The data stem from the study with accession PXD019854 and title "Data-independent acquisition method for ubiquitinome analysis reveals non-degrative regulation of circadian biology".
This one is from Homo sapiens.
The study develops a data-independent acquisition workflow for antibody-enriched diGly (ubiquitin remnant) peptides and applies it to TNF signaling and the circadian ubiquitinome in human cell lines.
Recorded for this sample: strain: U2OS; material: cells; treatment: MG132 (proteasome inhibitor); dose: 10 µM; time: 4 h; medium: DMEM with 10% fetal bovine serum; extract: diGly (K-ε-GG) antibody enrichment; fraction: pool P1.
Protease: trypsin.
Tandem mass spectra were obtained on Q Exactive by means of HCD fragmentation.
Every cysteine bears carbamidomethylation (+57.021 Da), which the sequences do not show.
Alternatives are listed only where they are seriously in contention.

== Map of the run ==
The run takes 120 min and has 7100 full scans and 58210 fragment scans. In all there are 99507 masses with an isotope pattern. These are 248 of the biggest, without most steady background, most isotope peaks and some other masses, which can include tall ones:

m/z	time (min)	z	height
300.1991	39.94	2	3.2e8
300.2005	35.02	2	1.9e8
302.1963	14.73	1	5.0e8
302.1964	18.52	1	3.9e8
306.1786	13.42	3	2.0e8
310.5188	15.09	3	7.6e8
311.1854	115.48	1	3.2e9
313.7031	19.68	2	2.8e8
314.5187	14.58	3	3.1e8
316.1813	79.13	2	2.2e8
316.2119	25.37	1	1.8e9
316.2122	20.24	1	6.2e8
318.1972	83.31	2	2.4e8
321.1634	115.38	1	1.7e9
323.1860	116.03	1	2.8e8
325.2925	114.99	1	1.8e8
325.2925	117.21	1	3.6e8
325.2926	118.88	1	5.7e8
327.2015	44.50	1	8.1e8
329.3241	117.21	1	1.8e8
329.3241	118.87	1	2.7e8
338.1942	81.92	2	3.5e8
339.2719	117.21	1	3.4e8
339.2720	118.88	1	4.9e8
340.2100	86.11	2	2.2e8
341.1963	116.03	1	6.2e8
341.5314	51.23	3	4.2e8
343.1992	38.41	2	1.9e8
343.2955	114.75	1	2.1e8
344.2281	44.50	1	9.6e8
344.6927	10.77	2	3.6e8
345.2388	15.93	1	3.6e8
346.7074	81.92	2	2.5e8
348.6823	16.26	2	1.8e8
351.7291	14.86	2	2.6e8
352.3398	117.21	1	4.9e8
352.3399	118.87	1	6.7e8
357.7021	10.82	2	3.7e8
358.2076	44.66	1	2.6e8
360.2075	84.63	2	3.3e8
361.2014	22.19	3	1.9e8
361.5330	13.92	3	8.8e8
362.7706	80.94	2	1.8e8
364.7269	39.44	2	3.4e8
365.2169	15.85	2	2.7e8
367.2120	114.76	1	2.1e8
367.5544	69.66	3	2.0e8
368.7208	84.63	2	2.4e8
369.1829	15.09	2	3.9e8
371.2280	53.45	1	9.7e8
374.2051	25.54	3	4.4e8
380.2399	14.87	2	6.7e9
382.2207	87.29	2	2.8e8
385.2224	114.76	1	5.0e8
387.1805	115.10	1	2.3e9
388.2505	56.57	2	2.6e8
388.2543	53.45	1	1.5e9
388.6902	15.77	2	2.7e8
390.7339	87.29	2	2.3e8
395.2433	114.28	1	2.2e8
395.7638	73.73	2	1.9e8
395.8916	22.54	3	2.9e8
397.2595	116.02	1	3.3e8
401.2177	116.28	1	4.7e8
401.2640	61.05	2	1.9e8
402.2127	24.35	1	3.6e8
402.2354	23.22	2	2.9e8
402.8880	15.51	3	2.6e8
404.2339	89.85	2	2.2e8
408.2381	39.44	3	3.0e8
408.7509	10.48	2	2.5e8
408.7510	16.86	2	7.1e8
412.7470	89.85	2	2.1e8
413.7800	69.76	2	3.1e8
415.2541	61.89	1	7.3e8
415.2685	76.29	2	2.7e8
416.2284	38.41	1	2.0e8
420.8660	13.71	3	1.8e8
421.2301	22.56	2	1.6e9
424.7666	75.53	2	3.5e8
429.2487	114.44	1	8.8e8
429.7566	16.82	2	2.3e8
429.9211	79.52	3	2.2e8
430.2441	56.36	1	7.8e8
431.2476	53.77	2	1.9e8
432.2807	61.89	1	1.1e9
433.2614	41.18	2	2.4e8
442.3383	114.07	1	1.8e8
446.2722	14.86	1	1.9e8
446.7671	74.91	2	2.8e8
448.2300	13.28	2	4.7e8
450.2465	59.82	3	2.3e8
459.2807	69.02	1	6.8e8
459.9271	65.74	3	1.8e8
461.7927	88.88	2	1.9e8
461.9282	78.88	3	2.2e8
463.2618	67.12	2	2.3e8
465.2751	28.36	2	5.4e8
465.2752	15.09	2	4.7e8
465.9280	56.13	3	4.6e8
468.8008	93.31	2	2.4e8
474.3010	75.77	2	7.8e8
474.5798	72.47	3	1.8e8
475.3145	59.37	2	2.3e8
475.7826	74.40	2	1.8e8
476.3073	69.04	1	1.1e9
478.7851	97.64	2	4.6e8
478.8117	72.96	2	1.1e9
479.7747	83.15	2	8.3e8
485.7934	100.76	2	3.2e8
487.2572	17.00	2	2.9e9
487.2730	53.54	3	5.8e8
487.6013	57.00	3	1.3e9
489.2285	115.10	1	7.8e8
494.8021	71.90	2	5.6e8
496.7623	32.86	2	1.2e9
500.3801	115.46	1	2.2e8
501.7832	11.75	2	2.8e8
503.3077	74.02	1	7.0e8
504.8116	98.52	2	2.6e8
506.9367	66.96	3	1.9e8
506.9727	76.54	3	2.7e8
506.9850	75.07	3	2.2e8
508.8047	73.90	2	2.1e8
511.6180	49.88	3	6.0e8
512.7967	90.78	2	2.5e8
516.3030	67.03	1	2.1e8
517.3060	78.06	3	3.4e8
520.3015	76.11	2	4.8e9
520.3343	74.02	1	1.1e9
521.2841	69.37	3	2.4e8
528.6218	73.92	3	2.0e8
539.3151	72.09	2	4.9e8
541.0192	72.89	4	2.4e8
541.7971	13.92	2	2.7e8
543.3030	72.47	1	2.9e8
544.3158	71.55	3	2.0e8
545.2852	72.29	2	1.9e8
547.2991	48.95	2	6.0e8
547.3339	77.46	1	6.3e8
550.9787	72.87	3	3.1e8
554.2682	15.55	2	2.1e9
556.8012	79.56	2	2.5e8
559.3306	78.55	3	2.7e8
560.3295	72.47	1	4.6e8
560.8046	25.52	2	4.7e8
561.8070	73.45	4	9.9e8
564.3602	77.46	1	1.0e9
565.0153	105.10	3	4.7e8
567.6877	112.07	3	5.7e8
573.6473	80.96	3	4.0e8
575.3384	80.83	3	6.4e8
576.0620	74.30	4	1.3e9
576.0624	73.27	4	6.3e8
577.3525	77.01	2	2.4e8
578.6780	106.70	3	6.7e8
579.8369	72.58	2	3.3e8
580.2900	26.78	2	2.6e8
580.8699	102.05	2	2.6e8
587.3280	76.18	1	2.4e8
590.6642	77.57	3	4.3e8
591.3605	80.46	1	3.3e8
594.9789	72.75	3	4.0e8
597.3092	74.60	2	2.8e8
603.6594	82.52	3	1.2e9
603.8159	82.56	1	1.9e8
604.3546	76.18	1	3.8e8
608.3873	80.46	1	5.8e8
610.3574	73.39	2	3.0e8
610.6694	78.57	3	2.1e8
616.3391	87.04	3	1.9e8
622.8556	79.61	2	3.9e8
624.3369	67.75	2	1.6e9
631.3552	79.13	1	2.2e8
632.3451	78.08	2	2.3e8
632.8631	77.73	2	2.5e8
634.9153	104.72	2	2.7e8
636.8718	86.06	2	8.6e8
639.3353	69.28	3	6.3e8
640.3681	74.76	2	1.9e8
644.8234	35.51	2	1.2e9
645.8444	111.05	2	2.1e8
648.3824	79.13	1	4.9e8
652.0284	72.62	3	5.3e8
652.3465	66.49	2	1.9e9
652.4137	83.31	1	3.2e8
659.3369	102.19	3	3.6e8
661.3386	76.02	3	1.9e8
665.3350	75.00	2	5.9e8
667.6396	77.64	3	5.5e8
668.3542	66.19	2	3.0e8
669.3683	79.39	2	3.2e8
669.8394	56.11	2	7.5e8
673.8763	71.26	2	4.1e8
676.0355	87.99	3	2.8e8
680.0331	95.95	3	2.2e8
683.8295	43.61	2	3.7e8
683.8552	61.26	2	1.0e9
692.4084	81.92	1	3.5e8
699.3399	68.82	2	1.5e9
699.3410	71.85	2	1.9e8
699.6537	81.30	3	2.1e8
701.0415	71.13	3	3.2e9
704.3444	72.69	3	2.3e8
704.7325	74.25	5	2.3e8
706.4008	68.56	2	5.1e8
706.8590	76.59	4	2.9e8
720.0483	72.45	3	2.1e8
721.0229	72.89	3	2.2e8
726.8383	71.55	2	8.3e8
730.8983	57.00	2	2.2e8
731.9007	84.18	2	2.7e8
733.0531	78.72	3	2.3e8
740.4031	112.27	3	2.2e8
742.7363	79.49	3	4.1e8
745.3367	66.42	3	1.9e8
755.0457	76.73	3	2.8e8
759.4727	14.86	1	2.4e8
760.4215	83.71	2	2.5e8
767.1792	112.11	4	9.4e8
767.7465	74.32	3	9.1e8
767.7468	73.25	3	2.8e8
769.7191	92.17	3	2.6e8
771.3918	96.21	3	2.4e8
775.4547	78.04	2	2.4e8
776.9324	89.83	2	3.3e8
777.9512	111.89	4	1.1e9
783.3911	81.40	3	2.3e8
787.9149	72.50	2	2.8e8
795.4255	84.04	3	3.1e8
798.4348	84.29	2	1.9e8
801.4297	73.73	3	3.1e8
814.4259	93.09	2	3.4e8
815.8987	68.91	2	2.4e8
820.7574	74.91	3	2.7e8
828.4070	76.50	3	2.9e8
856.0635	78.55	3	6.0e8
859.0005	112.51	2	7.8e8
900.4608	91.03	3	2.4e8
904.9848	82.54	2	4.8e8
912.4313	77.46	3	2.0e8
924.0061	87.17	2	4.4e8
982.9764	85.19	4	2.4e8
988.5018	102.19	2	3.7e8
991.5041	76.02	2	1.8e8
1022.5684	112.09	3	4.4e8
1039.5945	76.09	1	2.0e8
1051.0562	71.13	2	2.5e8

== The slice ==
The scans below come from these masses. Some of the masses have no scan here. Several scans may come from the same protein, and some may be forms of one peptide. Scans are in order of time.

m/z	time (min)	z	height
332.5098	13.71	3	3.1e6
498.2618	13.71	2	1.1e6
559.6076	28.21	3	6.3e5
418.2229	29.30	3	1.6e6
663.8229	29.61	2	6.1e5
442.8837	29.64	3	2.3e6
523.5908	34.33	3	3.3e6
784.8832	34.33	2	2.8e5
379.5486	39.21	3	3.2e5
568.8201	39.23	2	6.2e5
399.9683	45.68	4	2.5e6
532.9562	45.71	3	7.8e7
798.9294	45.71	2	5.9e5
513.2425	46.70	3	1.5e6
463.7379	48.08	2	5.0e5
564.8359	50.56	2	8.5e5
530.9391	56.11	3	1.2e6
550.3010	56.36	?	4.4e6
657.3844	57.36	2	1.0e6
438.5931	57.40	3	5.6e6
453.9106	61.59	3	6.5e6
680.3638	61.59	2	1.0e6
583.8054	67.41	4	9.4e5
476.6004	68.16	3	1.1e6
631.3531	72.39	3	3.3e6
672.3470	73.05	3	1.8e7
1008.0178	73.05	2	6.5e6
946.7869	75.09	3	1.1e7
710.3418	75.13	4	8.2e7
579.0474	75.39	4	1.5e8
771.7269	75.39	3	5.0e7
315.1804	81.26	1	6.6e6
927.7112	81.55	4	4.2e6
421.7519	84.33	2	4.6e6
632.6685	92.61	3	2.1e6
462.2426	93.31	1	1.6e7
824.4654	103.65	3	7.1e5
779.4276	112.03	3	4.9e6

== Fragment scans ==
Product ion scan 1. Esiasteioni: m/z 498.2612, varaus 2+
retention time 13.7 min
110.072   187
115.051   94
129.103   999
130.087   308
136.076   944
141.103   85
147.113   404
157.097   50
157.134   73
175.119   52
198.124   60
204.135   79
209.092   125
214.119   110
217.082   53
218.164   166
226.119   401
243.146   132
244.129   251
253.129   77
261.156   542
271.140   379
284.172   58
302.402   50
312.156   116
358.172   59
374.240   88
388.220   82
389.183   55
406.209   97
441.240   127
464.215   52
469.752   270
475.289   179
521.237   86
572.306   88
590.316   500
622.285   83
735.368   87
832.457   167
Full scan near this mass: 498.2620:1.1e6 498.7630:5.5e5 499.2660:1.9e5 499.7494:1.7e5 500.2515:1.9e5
Sequences that fit:
1. YK(gg)DTINK | confident, 99%
Protein: Rho-associated protein kinase 1 (ROCK1, Q13464)
Peak labels:
m/z 147.113: y1
m/z 261.156: y2
m/z 374.240: y3
m/z 475.289: y4
m/z 590.316: y5
m/z 832.457: y6
m/z 406.209: b2
m/z 521.237: b3
m/z 622.285: b4
m/z 735.368: b5
m/z 129.103: y1-H2O
m/z 130.087: y1-NH3
m/z 243.146: y2-H2O
m/z 244.129: y2-NH3
m/z 572.306: y5-H2O
m/z 389.183: b2-NH3
m/z 217.082: internal DT
m/z 358.172: internal K(gg)D
m/z 136.076: imm Y

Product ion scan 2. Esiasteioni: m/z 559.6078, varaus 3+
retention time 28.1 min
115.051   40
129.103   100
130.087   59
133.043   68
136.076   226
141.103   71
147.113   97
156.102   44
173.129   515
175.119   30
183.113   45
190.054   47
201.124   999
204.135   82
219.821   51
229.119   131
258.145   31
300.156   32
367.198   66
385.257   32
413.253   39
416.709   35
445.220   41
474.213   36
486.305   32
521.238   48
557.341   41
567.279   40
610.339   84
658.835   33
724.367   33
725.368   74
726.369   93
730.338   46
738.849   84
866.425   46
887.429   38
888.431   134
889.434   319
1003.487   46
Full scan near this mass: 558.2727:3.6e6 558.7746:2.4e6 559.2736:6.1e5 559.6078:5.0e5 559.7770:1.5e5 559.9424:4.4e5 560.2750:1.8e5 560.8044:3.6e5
Sequences that fit:
1. SLCAK(gg)HGIEYQEK | confident, 99%
Protein: Acyl-CoA 6-desaturase (FADS2, O95864)
Peak labels:
m/z 147.113: y1
m/z 567.279: y4
m/z 866.425: y7
m/z 1003.487: y8
m/z 658.835: y10++
m/z 738.849: y11++
m/z 201.124: b2
m/z 129.103: y1-H2O
m/z 130.087: y1-NH3
m/z 258.145: y2-H2O
m/z 730.338: y11-NH3++
m/z 183.113: b2-H2O
m/z 173.129: a2
m/z 300.156: internal GIE
m/z 474.213: internal CAK(gg)
m/z 133.043: imm C(cam)
m/z 136.076: imm Y

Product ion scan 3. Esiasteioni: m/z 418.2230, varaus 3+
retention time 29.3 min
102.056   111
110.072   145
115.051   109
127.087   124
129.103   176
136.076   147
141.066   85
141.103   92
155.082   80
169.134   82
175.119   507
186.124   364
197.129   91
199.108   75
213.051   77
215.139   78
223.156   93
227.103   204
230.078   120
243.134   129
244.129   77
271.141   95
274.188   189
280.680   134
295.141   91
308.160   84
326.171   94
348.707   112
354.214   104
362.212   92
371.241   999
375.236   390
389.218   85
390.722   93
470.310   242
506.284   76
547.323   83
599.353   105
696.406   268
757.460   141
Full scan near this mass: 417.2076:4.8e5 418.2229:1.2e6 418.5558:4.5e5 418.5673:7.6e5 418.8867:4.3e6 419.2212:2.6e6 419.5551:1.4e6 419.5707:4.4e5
Sequences that fit:
1. ETLEYK(gg)TVR | leaning, 75%
Protein: Dynein axonemal heavy chain 14 (DNAH14, Q0VDD8), if the peptide is right
Peak labels:
m/z 175.119: y1
m/z 274.188: y2
m/z 375.236: y3
m/z 390.722: y5++
m/z 599.353: y4-H2O
m/z 326.171: b3-H2O
m/z 102.056: a1
m/z 136.076: imm Y

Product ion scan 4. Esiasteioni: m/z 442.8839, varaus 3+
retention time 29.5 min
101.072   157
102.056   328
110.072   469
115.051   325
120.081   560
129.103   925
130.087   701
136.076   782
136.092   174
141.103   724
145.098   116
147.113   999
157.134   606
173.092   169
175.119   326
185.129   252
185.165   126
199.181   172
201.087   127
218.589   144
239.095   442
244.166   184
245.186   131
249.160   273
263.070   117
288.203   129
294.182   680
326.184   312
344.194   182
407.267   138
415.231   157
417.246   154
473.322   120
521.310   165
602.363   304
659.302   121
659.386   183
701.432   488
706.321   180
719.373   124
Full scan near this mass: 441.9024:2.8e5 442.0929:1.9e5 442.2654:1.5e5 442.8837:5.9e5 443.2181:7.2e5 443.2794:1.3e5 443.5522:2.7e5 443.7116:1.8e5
Sequences that fit:
1. K(gg)TAEDM(ox)NLFK | confident, 99%
Protein: Acyl-CoA 6-desaturase (FADS2, O95864)
Peak labels:
m/z 147.113: y1
m/z 294.182: y2
m/z 407.267: y3
m/z 521.310: y4
m/z 344.194: b2
m/z 415.231: b3
m/z 659.302: b5
m/z 129.103: y1-H2O
m/z 130.087: y1-NH3
m/z 719.373: y6-CH4SO
m/z 326.184: b2-H2O
m/z 102.056: imm E
m/z 120.081: imm F

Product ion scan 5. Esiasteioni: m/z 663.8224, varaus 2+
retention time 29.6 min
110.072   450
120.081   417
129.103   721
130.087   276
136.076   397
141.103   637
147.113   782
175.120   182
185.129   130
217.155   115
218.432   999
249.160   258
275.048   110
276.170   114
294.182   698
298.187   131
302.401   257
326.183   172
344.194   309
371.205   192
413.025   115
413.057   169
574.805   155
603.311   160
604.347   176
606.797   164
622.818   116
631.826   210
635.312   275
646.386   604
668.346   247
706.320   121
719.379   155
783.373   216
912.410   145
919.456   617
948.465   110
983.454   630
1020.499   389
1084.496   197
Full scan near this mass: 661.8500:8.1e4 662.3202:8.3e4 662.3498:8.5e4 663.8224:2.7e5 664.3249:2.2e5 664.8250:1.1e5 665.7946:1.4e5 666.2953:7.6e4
Same neutral mass as scan 4, in a different charge state and at about the same time. Shared peaks include scan 4's b2, y1 and y2.
Sequences that fit:
1. K(gg)TAEDM(ox)NLFK | confident, 99%
Protein: Acyl-CoA 6-desaturase (FADS2, O95864)
Peak labels:
m/z 147.113: y1
m/z 294.182: y2
m/z 668.346: y5
m/z 783.373: y6
m/z 912.410: y7
m/z 983.454: y8
m/z 1084.496: y9
m/z 344.194: b2
m/z 129.103: y1-H2O
m/z 130.087: y1-NH3
m/z 276.170: y2-H2O
m/z 604.347: y5-CH4SO
m/z 719.379: y6-CH4SO
m/z 919.456: y8-CH4SO
m/z 1020.499: y9-CH4SO
m/z 326.183: b2-H2O
m/z 631.826: parent-CH4SO++
m/z 120.081: imm F

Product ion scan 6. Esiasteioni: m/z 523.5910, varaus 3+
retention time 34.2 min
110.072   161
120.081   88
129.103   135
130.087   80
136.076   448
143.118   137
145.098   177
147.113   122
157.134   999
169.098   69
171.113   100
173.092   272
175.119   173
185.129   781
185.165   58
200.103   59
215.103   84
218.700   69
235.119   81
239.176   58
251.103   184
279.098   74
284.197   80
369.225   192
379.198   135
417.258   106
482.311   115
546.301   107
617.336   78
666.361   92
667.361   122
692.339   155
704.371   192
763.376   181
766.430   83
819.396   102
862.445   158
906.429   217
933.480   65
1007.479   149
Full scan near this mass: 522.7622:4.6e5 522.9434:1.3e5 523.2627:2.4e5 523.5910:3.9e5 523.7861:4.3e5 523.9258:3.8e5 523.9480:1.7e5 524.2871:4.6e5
Sequences that fit:
1. ALVDYTSDSAEK(gg)R | confident, 99%
Protein: Methionine synthase reductase (MTRR, Q9UBK8)
Peak labels:
m/z 175.119: y1
m/z 417.258: y2
m/z 546.301: y3
m/z 617.336: y4
m/z 704.371: y5
m/z 819.396: y6
m/z 906.429: y7
m/z 1007.479: y8
m/z 185.129: b2
m/z 284.197: b3
m/z 157.134: a2
m/z 215.103: internal VD
m/z 251.103: internal DY-CO
m/z 279.098: internal DY
m/z 136.076: imm Y

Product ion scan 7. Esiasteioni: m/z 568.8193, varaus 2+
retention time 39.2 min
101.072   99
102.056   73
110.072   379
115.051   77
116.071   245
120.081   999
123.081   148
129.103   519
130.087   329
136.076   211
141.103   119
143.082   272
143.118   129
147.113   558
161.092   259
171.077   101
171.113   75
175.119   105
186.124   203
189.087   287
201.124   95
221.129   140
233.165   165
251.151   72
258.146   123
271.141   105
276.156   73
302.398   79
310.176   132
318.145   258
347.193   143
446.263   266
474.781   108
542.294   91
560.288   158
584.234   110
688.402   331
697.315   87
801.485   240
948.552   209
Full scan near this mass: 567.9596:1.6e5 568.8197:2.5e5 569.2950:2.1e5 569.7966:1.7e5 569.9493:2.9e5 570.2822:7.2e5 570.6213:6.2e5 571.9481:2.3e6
Sequences that fit:
1. STFLK(gg)VAEK | confident, 99%
Protein: Dynein axonemal heavy chain 14 (DNAH14, Q0VDD8)
Peak labels:
m/z 147.113: y1
m/z 276.156: y2
m/z 347.193: y3
m/z 446.263: y4
m/z 688.402: y5
m/z 801.485: y6
m/z 948.552: y7
m/z 474.781: y7++
m/z 189.087: b2
m/z 129.103: y1-H2O
m/z 130.087: y1-NH3
m/z 258.146: y2-H2O
m/z 171.077: b2-H2O
m/z 318.145: b3-H2O
m/z 161.092: a2
m/z 143.118: internal VA-CO
m/z 171.113: internal VA
m/z 542.294: internal K(gg)VAE
m/z 102.056: imm E
m/z 120.081: imm F

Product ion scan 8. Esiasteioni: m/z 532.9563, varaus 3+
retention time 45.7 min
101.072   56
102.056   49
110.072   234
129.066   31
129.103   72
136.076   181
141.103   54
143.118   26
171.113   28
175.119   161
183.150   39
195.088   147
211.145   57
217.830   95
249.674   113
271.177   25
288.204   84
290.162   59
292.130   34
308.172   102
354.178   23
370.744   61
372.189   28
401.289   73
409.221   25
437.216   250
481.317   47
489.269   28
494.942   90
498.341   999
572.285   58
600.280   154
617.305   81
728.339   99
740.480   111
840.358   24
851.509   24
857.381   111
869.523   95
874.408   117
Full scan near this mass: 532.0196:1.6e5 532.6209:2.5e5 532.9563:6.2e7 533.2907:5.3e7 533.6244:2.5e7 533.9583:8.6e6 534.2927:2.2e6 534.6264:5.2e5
Sequences that fit:
1. HGIEYQEK(gg)PLLR | confident, 99%
Protein: Acyl-CoA 6-desaturase (FADS2, O95864)
Peak labels:
m/z 175.119: y1
m/z 288.204: y2
m/z 401.289: y3
m/z 498.341: y4
m/z 249.674: y4++
m/z 740.480: y5
m/z 370.744: y5++
m/z 869.523: y6
m/z 195.088: b2
m/z 308.172: b3
m/z 437.216: b4
m/z 600.280: b5
m/z 728.339: b6
m/z 857.381: b7
m/z 271.177: y2-NH3
m/z 481.317: y4-NH3
m/z 851.509: y6-H2O
m/z 290.162: b3-H2O
m/z 840.358: b7-NH3
m/z 409.221: a4
m/z 572.285: a5
m/z 143.118: internal GI-CO
m/z 171.113: internal GI
m/z 183.150: internal PL-CO
m/z 211.145: internal PL
m/z 292.130: internal YQ
m/z 354.178: internal EK(gg)-H2O
m/z 372.189: internal EK(gg)
m/z 101.072: imm Q
m/z 102.056: imm E
m/z 110.072: imm H
m/z 136.076: imm Y

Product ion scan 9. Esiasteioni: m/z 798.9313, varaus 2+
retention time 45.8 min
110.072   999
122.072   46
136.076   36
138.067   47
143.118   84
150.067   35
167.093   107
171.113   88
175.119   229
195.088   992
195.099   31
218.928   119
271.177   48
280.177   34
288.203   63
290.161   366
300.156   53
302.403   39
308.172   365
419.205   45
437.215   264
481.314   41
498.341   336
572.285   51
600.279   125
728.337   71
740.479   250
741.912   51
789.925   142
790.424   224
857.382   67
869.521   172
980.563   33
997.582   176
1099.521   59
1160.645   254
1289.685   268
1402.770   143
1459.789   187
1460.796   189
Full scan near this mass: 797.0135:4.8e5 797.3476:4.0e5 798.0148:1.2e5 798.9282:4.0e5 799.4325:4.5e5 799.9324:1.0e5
The same neutral mass as scan 8, in a different charge state and at about the same time. The peaks in common include that scan's b5, b6, b7, y1, y2, y4, y5 and y6.
Sequences that fit:
1. HGIEYQEK(gg)PLLR | confident, 99%
Protein: Acyl-CoA 6-desaturase (FADS2, O95864)
Peak labels:
m/z 175.119: y1
m/z 288.203: y2
m/z 498.341: y4
m/z 740.479: y5
m/z 869.521: y6
m/z 997.582: y7
m/z 1160.645: y8
m/z 1289.685: y9
m/z 1402.770: y10
m/z 1459.789: y11
m/z 195.088: b2
m/z 308.172: b3
m/z 437.215: b4
m/z 600.279: b5
m/z 728.337: b6
m/z 857.382: b7
m/z 1099.521: b8
m/z 271.177: y2-NH3
m/z 481.314: y4-NH3
m/z 980.563: y7-NH3
m/z 290.161: b3-H2O
m/z 419.205: b4-H2O
m/z 167.093: a2
m/z 280.177: a3
m/z 572.285: a5
m/z 789.925: parent-H2O++
m/z 143.118: internal GI-CO
m/z 171.113: internal GI
m/z 300.156: internal GIE
m/z 110.072: imm H
m/z 136.076: imm Y
m/z 790.424: parent-H2O++ M+1
m/z 1460.796: y11 M+1

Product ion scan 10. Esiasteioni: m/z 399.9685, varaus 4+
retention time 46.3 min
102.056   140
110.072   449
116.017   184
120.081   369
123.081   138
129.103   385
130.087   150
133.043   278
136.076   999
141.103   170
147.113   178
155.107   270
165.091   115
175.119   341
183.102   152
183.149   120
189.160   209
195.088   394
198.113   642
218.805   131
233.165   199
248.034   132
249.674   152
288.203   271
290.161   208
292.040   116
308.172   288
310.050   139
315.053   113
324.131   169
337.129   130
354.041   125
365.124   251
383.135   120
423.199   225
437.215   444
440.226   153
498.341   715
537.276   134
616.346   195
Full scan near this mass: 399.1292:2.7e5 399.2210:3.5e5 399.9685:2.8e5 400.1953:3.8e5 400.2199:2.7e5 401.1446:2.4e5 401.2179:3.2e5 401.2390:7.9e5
The same neutral mass as scan 8, at another charge. Recurring here: that scan's b2, b3, b4, y1, y2, y4 and y4++.
Sequences that fit:
1. HGIEYQEK(gg)PLLR | confident, 99%
Protein: Acyl-CoA 6-desaturase (FADS2, O95864)
Peak labels:
m/z 175.119: y1
m/z 288.203: y2
m/z 498.341: y4
m/z 249.674: y4++
m/z 195.088: b2
m/z 308.172: b3
m/z 437.215: b4
m/z 290.161: b3-H2O
m/z 102.056: imm E
m/z 110.072: imm H
m/z 136.076: imm Y

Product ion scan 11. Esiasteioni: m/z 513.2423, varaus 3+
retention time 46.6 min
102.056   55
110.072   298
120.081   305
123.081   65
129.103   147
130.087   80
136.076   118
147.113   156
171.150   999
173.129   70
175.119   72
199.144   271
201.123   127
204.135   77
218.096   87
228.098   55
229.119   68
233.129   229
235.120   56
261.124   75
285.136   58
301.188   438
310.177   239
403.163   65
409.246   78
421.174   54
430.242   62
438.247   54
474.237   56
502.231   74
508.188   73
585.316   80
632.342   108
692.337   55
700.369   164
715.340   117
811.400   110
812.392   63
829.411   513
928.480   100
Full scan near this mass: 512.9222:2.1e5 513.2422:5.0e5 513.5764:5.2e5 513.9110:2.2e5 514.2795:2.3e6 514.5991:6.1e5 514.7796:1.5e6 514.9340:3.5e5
Sequences that fit:
1. PYSCASSSLFHPGK | confident, 99%
Protein: Methionine synthase reductase (MTRR, Q9UBK8)
Peak labels:
m/z 147.113: y1
m/z 204.135: y2
m/z 301.188: y3
m/z 438.247: y4
m/z 585.316: y5
m/z 261.124: b2
m/z 508.188: b4
m/z 129.103: y1-H2O
m/z 130.087: y1-NH3
m/z 233.129: a2
m/z 110.072: imm H
m/z 120.081: imm F
m/z 136.076: imm Y

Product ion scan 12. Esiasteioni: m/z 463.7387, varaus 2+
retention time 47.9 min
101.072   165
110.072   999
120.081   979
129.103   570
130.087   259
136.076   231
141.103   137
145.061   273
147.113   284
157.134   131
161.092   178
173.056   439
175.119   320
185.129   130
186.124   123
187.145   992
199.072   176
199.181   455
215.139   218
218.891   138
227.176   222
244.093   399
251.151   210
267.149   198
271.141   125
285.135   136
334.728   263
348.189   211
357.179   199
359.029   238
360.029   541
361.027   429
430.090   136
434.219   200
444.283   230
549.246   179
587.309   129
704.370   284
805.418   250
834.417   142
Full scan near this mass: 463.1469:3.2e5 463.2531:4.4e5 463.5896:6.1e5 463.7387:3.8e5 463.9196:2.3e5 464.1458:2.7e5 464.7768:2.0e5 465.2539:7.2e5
Sequences that fit:
1. TSM(ox)FPSLK | fairly confident, 90%
Protein: Tubulin-specific chaperone E (TBCE, Q15813)
Peak labels:
m/z 147.113: y1
m/z 444.283: y4
m/z 129.103: y1-H2O
m/z 130.087: y1-NH3
m/z 161.092: a2
m/z 120.081: imm F

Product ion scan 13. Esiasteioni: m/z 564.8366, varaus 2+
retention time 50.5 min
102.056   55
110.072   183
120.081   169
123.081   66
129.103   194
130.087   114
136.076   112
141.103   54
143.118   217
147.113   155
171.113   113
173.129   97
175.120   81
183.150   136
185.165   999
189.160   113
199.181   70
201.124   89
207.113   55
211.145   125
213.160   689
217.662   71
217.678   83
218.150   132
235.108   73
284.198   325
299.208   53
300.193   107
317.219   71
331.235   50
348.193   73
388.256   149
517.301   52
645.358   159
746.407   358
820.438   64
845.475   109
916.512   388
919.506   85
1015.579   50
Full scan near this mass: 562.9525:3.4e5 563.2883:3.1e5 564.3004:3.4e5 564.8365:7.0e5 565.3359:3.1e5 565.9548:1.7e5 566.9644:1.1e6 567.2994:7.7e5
Sequences that fit: unassigned

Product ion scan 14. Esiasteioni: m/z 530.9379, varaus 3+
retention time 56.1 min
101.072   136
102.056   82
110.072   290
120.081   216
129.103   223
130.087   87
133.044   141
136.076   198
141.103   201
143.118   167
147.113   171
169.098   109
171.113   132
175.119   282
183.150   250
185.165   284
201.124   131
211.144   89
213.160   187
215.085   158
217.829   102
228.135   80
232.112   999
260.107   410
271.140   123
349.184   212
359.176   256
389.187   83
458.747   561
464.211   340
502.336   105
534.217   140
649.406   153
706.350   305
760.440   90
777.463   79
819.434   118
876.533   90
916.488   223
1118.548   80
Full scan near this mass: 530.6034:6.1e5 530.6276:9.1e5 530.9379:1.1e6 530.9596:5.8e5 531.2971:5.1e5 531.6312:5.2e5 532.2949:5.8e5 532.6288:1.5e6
Sequences that fit:
1. CVVLSDPLK(gg)DSSR with an M+1 precursor | confident, 99%
Protein: Trafficking protein particle complex subunit 10 (TRAPPC10, P48553)
Peak labels:
m/z 175.119: y1
m/z 349.184: y3
m/z 464.211: y4
m/z 706.350: y5
m/z 819.434: y6
m/z 916.488: y7
m/z 458.747: y7++
m/z 1118.548: y9
m/z 260.107: b2
m/z 359.176: b3
m/z 133.044: a1
m/z 232.112: a2
m/z 183.150: internal PL-CO
m/z 185.165: internal VL-CO
m/z 201.124: internal LS
m/z 211.144: internal PL
m/z 213.160: internal VL

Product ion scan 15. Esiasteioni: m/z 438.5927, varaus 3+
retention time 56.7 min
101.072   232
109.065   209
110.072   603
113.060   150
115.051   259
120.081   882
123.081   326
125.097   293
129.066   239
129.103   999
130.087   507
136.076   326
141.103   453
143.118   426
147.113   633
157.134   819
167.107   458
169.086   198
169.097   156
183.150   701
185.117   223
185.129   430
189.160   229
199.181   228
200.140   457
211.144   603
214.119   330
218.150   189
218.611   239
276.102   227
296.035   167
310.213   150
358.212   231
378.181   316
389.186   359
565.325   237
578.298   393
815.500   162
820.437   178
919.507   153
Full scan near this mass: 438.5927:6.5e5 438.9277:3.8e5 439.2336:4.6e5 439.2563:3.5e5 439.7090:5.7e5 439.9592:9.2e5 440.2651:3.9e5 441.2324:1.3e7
Sequences that fit:
1. IAPLVK(gg)SLCAK | confident, 99%
Protein: Acyl-CoA 6-desaturase (FADS2, O95864)
Peak labels:
m/z 147.113: y1
m/z 218.150: y2
m/z 378.181: y3
m/z 578.298: y5
m/z 820.437: y6
m/z 919.507: y7
m/z 565.325: y9++
m/z 185.129: b2
m/z 129.103: y1-H2O
m/z 130.087: y1-NH3
m/z 200.140: y2-H2O
m/z 157.134: a2
m/z 310.213: internal PLV

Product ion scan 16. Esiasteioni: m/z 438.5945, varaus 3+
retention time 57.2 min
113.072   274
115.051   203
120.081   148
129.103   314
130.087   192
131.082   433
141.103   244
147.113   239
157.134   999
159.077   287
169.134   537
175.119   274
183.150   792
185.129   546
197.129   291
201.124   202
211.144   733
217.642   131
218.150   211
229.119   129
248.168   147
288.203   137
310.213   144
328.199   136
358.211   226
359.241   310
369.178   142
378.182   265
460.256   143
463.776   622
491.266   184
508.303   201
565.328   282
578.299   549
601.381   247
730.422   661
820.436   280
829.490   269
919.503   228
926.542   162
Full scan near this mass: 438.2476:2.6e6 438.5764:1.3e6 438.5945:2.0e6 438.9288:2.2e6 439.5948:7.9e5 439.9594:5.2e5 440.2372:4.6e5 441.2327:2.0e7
Same precursor as scan 15. Shared peaks include scan 15's b2, y1, y2, y3, y5, y6, y7 and y9++.
Sequences that fit:
1. IAPLVK(gg)SLCAK | confident, 99%
Protein: Acyl-CoA 6-desaturase (FADS2, O95864)
Peak labels:
m/z 147.113: y1
m/z 218.150: y2
m/z 378.182: y3
m/z 491.266: y4
m/z 578.299: y5
m/z 820.436: y6
m/z 919.503: y7
m/z 460.256: y7++
m/z 565.328: y9++
m/z 185.129: b2
m/z 129.103: y1-H2O
m/z 130.087: y1-NH3
m/z 201.124: y2-NH3
m/z 157.134: a2
m/z 310.213: internal PLV

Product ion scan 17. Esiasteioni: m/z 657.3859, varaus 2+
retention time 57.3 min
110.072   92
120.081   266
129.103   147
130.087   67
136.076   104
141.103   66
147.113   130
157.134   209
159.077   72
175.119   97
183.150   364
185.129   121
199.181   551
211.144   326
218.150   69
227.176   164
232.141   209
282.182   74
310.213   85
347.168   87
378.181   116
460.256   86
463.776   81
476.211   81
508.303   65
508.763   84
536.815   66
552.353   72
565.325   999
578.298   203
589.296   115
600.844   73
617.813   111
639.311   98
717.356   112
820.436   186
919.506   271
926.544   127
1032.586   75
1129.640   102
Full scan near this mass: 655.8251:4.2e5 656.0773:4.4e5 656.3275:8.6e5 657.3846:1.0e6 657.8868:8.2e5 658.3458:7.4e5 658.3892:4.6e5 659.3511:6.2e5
The same neutral mass as scan 15, at another charge. The peaks in common include that scan's b2, y1, y2, y3, y5, y6, y7 and y9++.
Sequences that fit:
1. IAPLVK(gg)SLCAK | confident, 99%
Protein: Acyl-CoA 6-desaturase (FADS2, O95864)
Peak labels:
m/z 147.113: y1
m/z 218.150: y2
m/z 378.181: y3
m/z 578.298: y5
m/z 820.436: y6
m/z 919.506: y7
m/z 460.256: y7++
m/z 1032.586: y8
m/z 1129.640: y9
m/z 565.325: y9++
m/z 600.844: y10++
m/z 185.129: b2
m/z 282.182: b3
m/z 129.103: y1-H2O
m/z 130.087: y1-NH3
m/z 157.134: a2
m/z 183.150: internal PL-CO
m/z 211.144: internal PL
m/z 310.213: internal PLV
m/z 552.353: internal PLVK(gg)

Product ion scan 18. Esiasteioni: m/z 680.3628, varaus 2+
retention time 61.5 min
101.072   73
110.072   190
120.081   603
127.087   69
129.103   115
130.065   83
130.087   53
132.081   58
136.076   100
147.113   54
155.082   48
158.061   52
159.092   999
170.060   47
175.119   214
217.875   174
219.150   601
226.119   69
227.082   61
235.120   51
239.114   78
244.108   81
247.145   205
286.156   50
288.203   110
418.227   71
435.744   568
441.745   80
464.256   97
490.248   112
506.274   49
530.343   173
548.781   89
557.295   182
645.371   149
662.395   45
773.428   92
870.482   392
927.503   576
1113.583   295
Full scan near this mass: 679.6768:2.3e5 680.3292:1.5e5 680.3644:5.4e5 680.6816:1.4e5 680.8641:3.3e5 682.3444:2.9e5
Sequences that fit:
1. FVWGPQDK(gg)LR | confident, 99%
Protein: Opioid growth factor receptor (OGFR, Q9NZT2)
Peak labels:
m/z 175.119: y1
m/z 288.203: y2
m/z 530.343: y3
m/z 645.371: y4
m/z 773.428: y5
m/z 870.482: y6
m/z 435.744: y6++
m/z 927.503: y7
m/z 464.256: y7++
m/z 1113.583: y8
m/z 557.295: y8++
m/z 247.145: b2
m/z 490.248: b4
m/z 548.781: y8-NH3++
m/z 219.150: a2
m/z 127.087: internal GP-CO
m/z 155.082: internal GP
m/z 226.119: internal PQ
m/z 244.108: internal WG
m/z 286.156: internal VW
m/z 101.072: imm Q
m/z 120.081: imm F
m/z 159.092: imm W

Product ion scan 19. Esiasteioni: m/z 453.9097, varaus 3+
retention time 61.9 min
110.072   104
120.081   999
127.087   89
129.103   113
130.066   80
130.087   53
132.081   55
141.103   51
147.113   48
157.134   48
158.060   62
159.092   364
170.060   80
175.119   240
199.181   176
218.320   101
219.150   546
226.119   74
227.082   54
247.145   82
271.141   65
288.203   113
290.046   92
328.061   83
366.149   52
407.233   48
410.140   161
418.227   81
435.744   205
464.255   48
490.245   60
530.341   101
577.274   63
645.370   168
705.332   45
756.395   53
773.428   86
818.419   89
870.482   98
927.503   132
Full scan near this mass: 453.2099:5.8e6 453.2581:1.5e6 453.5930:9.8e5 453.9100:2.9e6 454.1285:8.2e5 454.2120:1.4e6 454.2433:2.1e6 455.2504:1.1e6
The same neutral mass as scan 18, in a different charge state and at about the same time. Shared peaks include that scan's y2, y3, y4, y5, y6, y6++, y7 and y7++.
Sequences that fit:
1. FVWGPQDK(gg)LR | confident, 99%
Protein: Opioid growth factor receptor (OGFR, Q9NZT2)
Peak labels:
m/z 175.119: y1
m/z 288.203: y2
m/z 530.341: y3
m/z 645.370: y4
m/z 773.428: y5
m/z 870.482: y6
m/z 435.744: y6++
m/z 927.503: y7
m/z 464.255: y7++
m/z 247.145: b2
m/z 490.245: b4
m/z 756.395: y5-NH3
m/z 219.150: a2
m/z 226.119: internal PQ
m/z 120.081: imm F
m/z 159.092: imm W

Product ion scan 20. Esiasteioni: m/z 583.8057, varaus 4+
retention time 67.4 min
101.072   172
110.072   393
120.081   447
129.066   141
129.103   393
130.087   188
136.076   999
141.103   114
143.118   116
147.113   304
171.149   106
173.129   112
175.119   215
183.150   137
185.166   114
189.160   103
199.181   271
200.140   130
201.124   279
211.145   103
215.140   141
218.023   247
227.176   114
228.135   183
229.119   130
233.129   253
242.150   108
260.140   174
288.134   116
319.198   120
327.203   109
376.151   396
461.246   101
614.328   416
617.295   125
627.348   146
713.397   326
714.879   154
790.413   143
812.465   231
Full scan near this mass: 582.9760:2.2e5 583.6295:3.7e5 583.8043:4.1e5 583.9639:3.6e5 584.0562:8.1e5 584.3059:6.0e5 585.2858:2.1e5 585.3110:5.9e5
Sequences that fit:
1. SPK(gg)SLYNPYDLQVVSAHTAK | fairly confident, 90%
Protein: Dynein axonemal heavy chain 14 (DNAH14, Q0VDD8)
Peak labels:
m/z 147.113: y1
m/z 319.198: y3
m/z 614.328: y6
m/z 713.397: y7
m/z 812.465: y8
m/z 714.879: y13++
m/z 627.348: b5
m/z 790.413: b6
m/z 129.103: y1-H2O
m/z 130.087: y1-NH3
m/z 200.140: y2-H2O
m/z 201.124: y2-NH3
m/z 228.135: internal QV
m/z 229.119: internal DL
m/z 242.150: internal LQ
m/z 327.203: internal QVV
m/z 376.151: internal PYD
m/z 617.295: internal PYDLQ
m/z 101.072: imm Q
m/z 110.072: imm H
m/z 136.076: imm Y

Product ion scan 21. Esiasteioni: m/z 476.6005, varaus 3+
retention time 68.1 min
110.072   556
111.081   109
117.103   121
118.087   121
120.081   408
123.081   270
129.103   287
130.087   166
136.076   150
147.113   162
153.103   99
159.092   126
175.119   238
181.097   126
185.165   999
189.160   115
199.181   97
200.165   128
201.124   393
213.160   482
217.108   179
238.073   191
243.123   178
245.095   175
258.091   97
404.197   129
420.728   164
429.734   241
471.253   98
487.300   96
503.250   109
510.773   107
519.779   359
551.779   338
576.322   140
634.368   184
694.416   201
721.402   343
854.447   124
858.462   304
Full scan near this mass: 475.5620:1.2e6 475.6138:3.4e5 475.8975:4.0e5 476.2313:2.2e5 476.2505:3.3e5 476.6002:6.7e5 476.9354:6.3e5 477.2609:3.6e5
Sequences that fit:
1. IVLPM(ox)HSFAQLR | confident, 99%
Protein: Trafficking protein particle complex subunit 10 (TRAPPC10, P48553)
Peak labels:
m/z 175.119: y1
m/z 487.300: y4
m/z 634.368: y5
m/z 721.402: y6
m/z 858.462: y7
m/z 429.734: y7++
m/z 503.250: y8++
m/z 551.779: y9++
m/z 213.160: b2
m/z 471.253: b8++
m/z 420.728: y7-H2O++
m/z 519.779: y9-CH4SO++
m/z 185.165: a2
m/z 245.095: internal PM(ox)
m/z 110.072: imm H
m/z 120.081: imm F

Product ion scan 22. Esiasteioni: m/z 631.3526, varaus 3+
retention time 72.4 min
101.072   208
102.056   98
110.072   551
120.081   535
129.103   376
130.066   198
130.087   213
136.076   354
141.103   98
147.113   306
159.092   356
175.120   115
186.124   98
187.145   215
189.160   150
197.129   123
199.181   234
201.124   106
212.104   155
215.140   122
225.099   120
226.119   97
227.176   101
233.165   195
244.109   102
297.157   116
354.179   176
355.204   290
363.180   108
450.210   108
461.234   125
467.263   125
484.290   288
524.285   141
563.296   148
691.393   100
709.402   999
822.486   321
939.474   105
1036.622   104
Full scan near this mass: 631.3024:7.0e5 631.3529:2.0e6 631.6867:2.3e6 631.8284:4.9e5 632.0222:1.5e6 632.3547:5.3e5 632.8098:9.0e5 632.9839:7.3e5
Sequences that fit:
1. EK(gg)LGWQTILPQHSLK | fairly confident, 90%
Protein: Dynein axonemal heavy chain 14 (DNAH14, Q0VDD8)
Peak labels:
m/z 147.113: y1
m/z 484.290: y4
m/z 709.402: y6
m/z 355.204: y6++
m/z 822.486: y7
m/z 1036.622: y9
m/z 129.103: y1-H2O
m/z 130.087: y1-NH3
m/z 691.393: y6-H2O
m/z 354.179: b2-H2O
m/z 467.263: b3-H2O
m/z 524.285: b4-H2O
m/z 939.474: b7-H2O
m/z 102.056: a1
m/z 187.145: internal TI-CO
m/z 197.129: internal TI-H2O
m/z 199.181: internal IL-CO
m/z 201.124: internal SL
m/z 215.140: internal TI
m/z 225.099: internal HS
m/z 226.119: internal PQ
m/z 227.176: internal IL
m/z 244.109: internal GW
m/z 363.180: internal PQH
m/z 450.210: internal PQHS
m/z 563.296: internal PQHSL
m/z 101.072: imm Q
m/z 110.072: imm H
m/z 159.092: imm W

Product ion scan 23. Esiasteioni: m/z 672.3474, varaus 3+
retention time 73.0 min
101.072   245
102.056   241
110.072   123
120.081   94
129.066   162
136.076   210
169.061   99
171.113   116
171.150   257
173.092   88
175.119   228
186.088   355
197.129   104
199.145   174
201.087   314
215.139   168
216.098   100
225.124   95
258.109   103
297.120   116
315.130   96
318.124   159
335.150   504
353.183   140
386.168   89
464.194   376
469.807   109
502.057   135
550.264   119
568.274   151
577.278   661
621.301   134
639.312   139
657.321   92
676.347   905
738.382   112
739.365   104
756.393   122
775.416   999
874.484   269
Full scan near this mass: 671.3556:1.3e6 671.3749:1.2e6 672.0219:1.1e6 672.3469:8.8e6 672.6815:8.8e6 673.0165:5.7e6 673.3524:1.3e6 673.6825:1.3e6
Sequences that fit:
1. ELQNTAVAEGQVVVLECR | confident, 99%
Protein: Palladin (PALLD, Q8WX93)
Peak labels:
m/z 175.119: y1
m/z 335.150: y2
m/z 464.194: y3
m/z 577.278: y4
m/z 676.347: y5
m/z 775.416: y6
m/z 874.484: y7
m/z 657.321: b6
m/z 756.393: b7
m/z 318.124: y2-NH3
m/z 225.124: b2-H2O
m/z 353.183: b3-H2O
m/z 568.274: b5-H2O
m/z 639.312: b6-H2O
m/z 738.382: b7-H2O
m/z 739.365: b7-NH3
m/z 102.056: a1
m/z 215.139: a2
m/z 171.113: internal AV
m/z 171.150: internal VV-CO
m/z 173.092: internal TA
m/z 186.088: internal GQ
m/z 199.145: internal VV
m/z 201.087: internal AE
m/z 216.098: internal NT
m/z 258.109: internal AEG
m/z 297.120: internal EGQ-H2O
m/z 315.130: internal EGQ
m/z 386.168: internal AEGQ
m/z 101.072: imm Q

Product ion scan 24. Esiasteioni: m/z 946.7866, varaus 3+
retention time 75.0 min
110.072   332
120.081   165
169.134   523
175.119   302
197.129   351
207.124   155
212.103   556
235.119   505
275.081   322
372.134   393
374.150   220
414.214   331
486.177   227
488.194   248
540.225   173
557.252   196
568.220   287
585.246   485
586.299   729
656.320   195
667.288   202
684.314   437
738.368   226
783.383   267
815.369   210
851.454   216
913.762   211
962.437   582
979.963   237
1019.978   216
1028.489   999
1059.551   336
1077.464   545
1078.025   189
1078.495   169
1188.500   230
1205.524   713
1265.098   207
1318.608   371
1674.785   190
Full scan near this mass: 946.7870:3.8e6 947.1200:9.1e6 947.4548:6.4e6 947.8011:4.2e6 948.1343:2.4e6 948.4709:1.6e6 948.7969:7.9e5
Sequences that fit:
1. VPNCNVVPHFNK(gg)IQDFNDTFYR | confident, 99%
Protein: NEDD8-activating enzyme E1 catalytic subunit (UBA3, Q8TBC4)
Peak labels:
m/z 175.119: y1
m/z 586.299: y4
m/z 815.369: y6
m/z 962.437: y7
m/z 1077.464: y8
m/z 1205.524: y9
m/z 1318.608: y10
m/z 1674.785: y12
m/z 979.963: y14++
m/z 1028.489: y15++
m/z 1078.025: y16++
m/z 913.762: y21+++
m/z 197.129: b2
m/z 585.246: b5
m/z 684.314: b6
m/z 783.383: b7
m/z 1188.500: y9-NH3
m/z 1019.978: y15-NH3++
m/z 568.220: b5-NH3
m/z 667.288: b6-NH3
m/z 169.134: a2
m/z 557.252: a5
m/z 656.320: a6
m/z 207.124: internal PH-CO
m/z 212.103: internal PN
m/z 235.119: internal PH
m/z 275.081: internal NC
m/z 372.134: internal PNC
m/z 374.150: internal CNV
m/z 486.177: internal PNCN
m/z 488.194: internal NCNV
m/z 738.368: internal PHFNK(gg)
m/z 851.454: internal PHFNK(gg)I
m/z 110.072: imm H
m/z 120.081: imm F

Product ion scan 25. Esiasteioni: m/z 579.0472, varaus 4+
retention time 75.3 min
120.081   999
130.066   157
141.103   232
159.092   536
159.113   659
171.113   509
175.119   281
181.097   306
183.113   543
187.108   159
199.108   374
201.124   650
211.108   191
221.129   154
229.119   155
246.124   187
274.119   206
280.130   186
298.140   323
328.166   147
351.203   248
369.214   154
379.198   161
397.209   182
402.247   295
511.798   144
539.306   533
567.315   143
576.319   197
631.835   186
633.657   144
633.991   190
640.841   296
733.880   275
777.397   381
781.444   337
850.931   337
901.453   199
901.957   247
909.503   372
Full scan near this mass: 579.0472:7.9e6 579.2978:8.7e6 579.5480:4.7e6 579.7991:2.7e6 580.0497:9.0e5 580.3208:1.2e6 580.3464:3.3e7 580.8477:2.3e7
Sequences that fit:
1. EVSVPTFSWEEIQK(gg)HNLR | confident, 99%
Protein: Acyl-CoA 6-desaturase (FADS2, O95864)
Peak labels:
m/z 175.119: y1
m/z 402.247: y3
m/z 539.306: y4
m/z 781.444: y5
m/z 909.503: y6
m/z 511.798: y7++
m/z 576.319: y8++
m/z 640.841: y9++
m/z 733.880: y10++
m/z 777.397: y11++
m/z 850.931: y12++
m/z 901.453: y13++
m/z 633.657: y14+++
m/z 229.119: b2
m/z 567.315: y8-H2O++
m/z 631.835: y9-H2O++
m/z 211.108: b2-H2O
m/z 298.140: b3-H2O
m/z 397.209: b4-H2O
m/z 201.124: a2
m/z 159.113: internal VS-CO
m/z 171.113: internal PT-CO
m/z 181.097: internal PT-H2O
m/z 187.108: internal VS
m/z 199.108: internal PT
m/z 246.124: internal SW-CO
m/z 274.119: internal SW
m/z 120.081: imm F
m/z 159.092: imm W
m/z 633.991: y14+++ M+1
m/z 901.957: y13++ M+1

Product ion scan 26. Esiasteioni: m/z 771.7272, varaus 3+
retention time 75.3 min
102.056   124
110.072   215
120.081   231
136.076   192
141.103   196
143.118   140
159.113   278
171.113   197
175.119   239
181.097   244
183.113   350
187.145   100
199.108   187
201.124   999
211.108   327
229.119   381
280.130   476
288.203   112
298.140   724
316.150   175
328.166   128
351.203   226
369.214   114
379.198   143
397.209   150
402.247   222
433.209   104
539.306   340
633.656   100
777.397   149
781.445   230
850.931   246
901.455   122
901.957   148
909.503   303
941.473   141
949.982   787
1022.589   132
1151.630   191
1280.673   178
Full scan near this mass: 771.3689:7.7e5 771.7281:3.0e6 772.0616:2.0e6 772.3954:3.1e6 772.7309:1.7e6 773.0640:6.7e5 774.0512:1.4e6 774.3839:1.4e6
The same neutral mass as scan 25, at another charge and at about the same time. The peaks in common include that scan's y1, y3, y4, y5, y6, y11++, y12++ and y13++.
Sequences that fit:
1. EVSVPTFSWEEIQK(gg)HNLR | confident, 99%
Protein: Acyl-CoA 6-desaturase (FADS2, O95864)
Peak labels:
m/z 175.119: y1
m/z 288.203: y2
m/z 402.247: y3
m/z 539.306: y4
m/z 781.445: y5
m/z 909.503: y6
m/z 1022.589: y7
m/z 1151.630: y8
m/z 1280.673: y9
m/z 777.397: y11++
m/z 850.931: y12++
m/z 901.455: y13++
m/z 949.982: y14++
m/z 229.119: b2
m/z 316.150: b3
m/z 941.473: y14-NH3++
m/z 211.108: b2-H2O
m/z 298.140: b3-H2O
m/z 397.209: b4-H2O
m/z 102.056: a1
m/z 201.124: a2
m/z 171.113: internal PT-CO
m/z 181.097: internal PT-H2O
m/z 199.108: internal PT
m/z 433.209: internal PTFS
m/z 110.072: imm H
m/z 120.081: imm F
m/z 901.957: y13++ M+1

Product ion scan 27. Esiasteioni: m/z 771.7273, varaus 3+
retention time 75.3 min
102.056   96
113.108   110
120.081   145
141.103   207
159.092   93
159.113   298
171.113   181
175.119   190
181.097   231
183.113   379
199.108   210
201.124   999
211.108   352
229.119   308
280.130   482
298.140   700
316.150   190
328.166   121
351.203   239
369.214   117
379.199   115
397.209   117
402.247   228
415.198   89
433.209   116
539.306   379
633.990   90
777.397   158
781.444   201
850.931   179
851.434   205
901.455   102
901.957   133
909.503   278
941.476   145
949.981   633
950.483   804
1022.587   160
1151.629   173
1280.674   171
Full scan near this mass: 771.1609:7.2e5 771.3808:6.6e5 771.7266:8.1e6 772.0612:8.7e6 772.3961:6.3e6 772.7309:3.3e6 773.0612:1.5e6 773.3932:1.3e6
The same precursor as scan 26 and at about the same time. Recurring here: scan 26's y6, y7, y8, y9, y11++, y12++, y13++ and y14++.
Sequences that fit:
1. EVSVPTFSWEEIQK(gg)HNLR | confident, 99%
Protein: Acyl-CoA 6-desaturase (FADS2, O95864)
Peak labels:
m/z 175.119: y1
m/z 402.247: y3
m/z 539.306: y4
m/z 781.444: y5
m/z 909.503: y6
m/z 1022.587: y7
m/z 1151.629: y8
m/z 1280.674: y9
m/z 777.397: y11++
m/z 850.931: y12++
m/z 901.455: y13++
m/z 949.981: y14++
m/z 229.119: b2
m/z 316.150: b3
m/z 941.476: y14-NH3++
m/z 211.108: b2-H2O
m/z 298.140: b3-H2O
m/z 397.209: b4-H2O
m/z 102.056: a1
m/z 201.124: a2
m/z 171.113: internal PT-CO
m/z 181.097: internal PT-H2O
m/z 199.108: internal PT
m/z 433.209: internal PTFS
m/z 120.081: imm F
m/z 159.092: imm W
m/z 851.434: y12++ M+1
m/z 901.957: y13++ M+1
m/z 950.483: y14++ M+1

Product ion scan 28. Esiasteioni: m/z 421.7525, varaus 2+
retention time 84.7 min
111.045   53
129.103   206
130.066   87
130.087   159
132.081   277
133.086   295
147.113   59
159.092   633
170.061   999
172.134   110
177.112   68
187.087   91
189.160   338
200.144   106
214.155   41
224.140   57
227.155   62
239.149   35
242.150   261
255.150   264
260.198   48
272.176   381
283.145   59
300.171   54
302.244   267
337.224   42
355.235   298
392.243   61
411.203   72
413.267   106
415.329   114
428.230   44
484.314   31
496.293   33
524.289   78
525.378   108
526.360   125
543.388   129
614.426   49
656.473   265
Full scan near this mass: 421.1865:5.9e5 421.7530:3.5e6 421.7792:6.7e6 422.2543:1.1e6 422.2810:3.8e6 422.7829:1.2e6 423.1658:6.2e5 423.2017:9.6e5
Sequences that fit: not identified

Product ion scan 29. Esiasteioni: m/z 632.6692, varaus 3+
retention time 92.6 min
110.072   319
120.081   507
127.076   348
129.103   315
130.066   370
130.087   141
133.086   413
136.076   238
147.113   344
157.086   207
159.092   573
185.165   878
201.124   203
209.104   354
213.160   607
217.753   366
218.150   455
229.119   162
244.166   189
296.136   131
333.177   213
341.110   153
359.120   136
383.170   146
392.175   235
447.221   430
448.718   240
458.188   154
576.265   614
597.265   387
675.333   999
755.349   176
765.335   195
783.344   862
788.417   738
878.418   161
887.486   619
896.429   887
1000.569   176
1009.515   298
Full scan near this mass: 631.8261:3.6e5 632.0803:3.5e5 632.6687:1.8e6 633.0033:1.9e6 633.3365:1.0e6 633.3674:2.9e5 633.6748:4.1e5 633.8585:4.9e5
Sequences that fit:
1. AHSSVDWLIVIVENDAK | confident, 99%
Protein: Trafficking protein particle complex subunit 10 (TRAPPC10, P48553)
Peak labels:
m/z 147.113: y1
m/z 218.150: y2
m/z 333.177: y3
m/z 447.221: y4
m/z 576.265: y5
m/z 675.333: y6
m/z 788.417: y7
m/z 887.486: y8
m/z 1000.569: y9
m/z 209.104: b2
m/z 296.136: b3
m/z 383.170: b4
m/z 597.265: b6
m/z 783.344: b7
m/z 392.175: b7++
m/z 896.429: b8
m/z 448.718: b8++
m/z 1009.515: b9
m/z 129.103: y1-H2O
m/z 130.087: y1-NH3
m/z 201.124: y2-NH3
m/z 765.335: b7-H2O
m/z 878.418: b8-H2O
m/z 755.349: a7
m/z 185.165: internal IV-CO
m/z 213.160: internal IV
m/z 229.119: internal VE
m/z 341.110: internal END-H2O
m/z 359.120: internal END
m/z 458.188: internal VEND
m/z 110.072: imm H
m/z 159.092: imm W

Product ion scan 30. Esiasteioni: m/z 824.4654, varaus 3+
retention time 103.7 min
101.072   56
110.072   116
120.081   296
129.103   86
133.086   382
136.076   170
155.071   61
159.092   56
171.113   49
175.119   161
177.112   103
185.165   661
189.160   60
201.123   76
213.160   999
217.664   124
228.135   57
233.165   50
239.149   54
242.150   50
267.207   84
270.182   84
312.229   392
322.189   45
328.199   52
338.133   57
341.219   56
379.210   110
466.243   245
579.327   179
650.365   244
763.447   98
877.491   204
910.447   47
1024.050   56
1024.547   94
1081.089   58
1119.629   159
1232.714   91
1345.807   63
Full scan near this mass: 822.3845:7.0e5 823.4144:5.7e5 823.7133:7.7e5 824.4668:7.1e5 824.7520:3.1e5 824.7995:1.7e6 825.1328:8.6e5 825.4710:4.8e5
Sequences that fit:
1. VLVIGAGGLGCELLK(gg)NLALSGFR | confident, 99%
Protein: NEDD8-activating enzyme E1 catalytic subunit (UBA3, Q8TBC4)
Peak labels:
m/z 175.119: y1
m/z 322.189: y2
m/z 379.210: y3
m/z 466.243: y4
m/z 579.327: y5
m/z 650.365: y6
m/z 763.447: y7
m/z 877.491: y8
m/z 1119.629: y9
m/z 1232.714: y10
m/z 1345.807: y11
m/z 1024.050: y19++
m/z 213.160: b2
m/z 312.229: b3
m/z 185.165: a2
m/z 171.113: internal IG
m/z 201.123: internal LS
m/z 228.135: internal NL
m/z 242.150: internal IGA
m/z 270.182: internal VIG
m/z 341.219: internal VIGA
m/z 120.081: imm F
m/z 1024.547: y19++ M+1

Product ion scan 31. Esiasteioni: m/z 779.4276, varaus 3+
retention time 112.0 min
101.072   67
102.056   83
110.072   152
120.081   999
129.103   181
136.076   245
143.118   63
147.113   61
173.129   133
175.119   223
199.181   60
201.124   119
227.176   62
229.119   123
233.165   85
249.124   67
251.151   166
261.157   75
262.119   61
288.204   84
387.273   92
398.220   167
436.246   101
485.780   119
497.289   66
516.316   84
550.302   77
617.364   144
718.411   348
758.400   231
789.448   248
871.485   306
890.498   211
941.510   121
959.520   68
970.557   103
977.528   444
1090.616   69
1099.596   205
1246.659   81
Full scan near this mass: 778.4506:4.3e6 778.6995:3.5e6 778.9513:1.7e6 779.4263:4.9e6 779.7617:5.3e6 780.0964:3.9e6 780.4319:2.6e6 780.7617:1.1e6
Sequences that fit:
1. LHFVFNIVEFLSTATTEVLR | confident, 99%
Protein: Methionine synthase reductase (MTRR, Q9UBK8)
Peak labels:
m/z 175.119: y1
m/z 288.204: y2
m/z 387.273: y3
m/z 516.316: y4
m/z 617.364: y5
m/z 718.411: y6
m/z 789.448: y7
m/z 890.498: y8
m/z 977.528: y9
m/z 1090.616: y10
m/z 251.151: b2
m/z 398.220: b3
m/z 497.289: b4
m/z 758.400: b6
m/z 871.485: b7
m/z 436.246: b7++
m/z 970.557: b8
m/z 485.780: b8++
m/z 1099.596: b9
m/z 550.302: b9++
m/z 1246.659: b10
m/z 959.520: y9-H2O
m/z 173.129: internal LS-CO
m/z 201.124: internal LS
m/z 229.119: internal VE
m/z 262.119: internal FN
m/z 102.056: imm E
m/z 110.072: imm H
m/z 120.081: imm F

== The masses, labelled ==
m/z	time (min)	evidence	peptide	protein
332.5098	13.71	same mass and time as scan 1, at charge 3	YK(gg)DTINK	ROCK1
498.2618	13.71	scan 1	YK(gg)DTINK	ROCK1
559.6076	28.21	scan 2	SLCAK(gg)HGIEYQEK	FADS2
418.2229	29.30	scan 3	ETLEYK(gg)TVR (uncertain)	DNAH14, if the peptide is right
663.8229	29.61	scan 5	K(gg)TAEDM(ox)NLFK	FADS2
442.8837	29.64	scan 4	K(gg)TAEDM(ox)NLFK	FADS2
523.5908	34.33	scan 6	ALVDYTSDSAEK(gg)R	MTRR
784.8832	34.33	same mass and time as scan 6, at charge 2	ALVDYTSDSAEK(gg)R	MTRR
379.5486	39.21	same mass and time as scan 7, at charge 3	STFLK(gg)VAEK	DNAH14
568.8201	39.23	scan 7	STFLK(gg)VAEK	DNAH14
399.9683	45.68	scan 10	HGIEYQEK(gg)PLLR	FADS2
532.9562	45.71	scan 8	HGIEYQEK(gg)PLLR	FADS2
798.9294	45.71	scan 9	HGIEYQEK(gg)PLLR	FADS2
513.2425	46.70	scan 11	PYSCASSSLFHPGK	MTRR
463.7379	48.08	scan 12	TSM(ox)FPSLK	TBCE
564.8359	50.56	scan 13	unknown	-
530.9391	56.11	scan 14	CVVLSDPLK(gg)DSSR with an M+1 precursor	TRAPPC10
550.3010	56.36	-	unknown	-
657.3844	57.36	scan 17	IAPLVK(gg)SLCAK	FADS2
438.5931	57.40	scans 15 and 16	IAPLVK(gg)SLCAK	FADS2
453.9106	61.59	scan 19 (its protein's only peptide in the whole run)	FVWGPQDK(gg)LR	OGFR (rests on one peptide)
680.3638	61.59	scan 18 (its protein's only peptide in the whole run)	FVWGPQDK(gg)LR	OGFR (rests on one peptide)
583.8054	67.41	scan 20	SPK(gg)SLYNPYDLQVVSAHTAK	DNAH14
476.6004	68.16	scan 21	IVLPM(ox)HSFAQLR	TRAPPC10
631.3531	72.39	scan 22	EK(gg)LGWQTILPQHSLK	DNAH14
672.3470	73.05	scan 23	ELQNTAVAEGQVVVLECR	PALLD
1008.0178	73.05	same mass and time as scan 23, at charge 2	ELQNTAVAEGQVVVLECR	PALLD
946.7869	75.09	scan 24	VPNCNVVPHFNK(gg)IQDFNDTFYR	UBA3
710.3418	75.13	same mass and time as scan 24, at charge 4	VPNCNVVPHFNK(gg)IQDFNDTFYR	UBA3
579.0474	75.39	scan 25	EVSVPTFSWEEIQK(gg)HNLR	FADS2
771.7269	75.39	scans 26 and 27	EVSVPTFSWEEIQK(gg)HNLR	FADS2
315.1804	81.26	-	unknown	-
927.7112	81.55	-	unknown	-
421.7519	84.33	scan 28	unknown	-
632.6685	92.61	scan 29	AHSSVDWLIVIVENDAK	TRAPPC10
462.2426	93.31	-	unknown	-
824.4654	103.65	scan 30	VLVIGAGGLGCELLK(gg)NLALSGFR	UBA3
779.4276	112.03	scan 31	LHFVFNIVEFLSTATTEVLR	MTRR

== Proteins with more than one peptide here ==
- Scans 2, 4, 5, 8, 9, 10, 15, 16, 17, 25, 26 and 27: 5 peptides of Acyl-CoA 6-desaturase (FADS2, O95864). These scans cover residues 15-32, 118-127 and 399-421 of its 444 residues.
- Scans 6, 11 and 31: 3 peptides of Methionine synthase reductase (MTRR, Q9UBK8). These scans cover residues 387-399 and 452-485 of its 698 residues.
- Scans 7, 20 and 22: 3 peptides of Dynein axonemal heavy chain 14 (DNAH14, Q0VDD8). These scans cover residues 265-279, 310-329 and 384-392 of its 3507 residues. Scan 3 may belong here too.
- Scans 14, 21 and 29: 3 peptides of Trafficking protein particle complex subunit 10 (TRAPPC10, P48553). These scans cover residues 117-133, 162-174 and 578-589 of its 1259 residues.
- Scans 24 and 30: 2 peptides of NEDD8-activating enzyme E1 catalytic subunit (UBA3, Q8TBC4). These scans cover residues 72-94 and 136-157 of its 463 residues.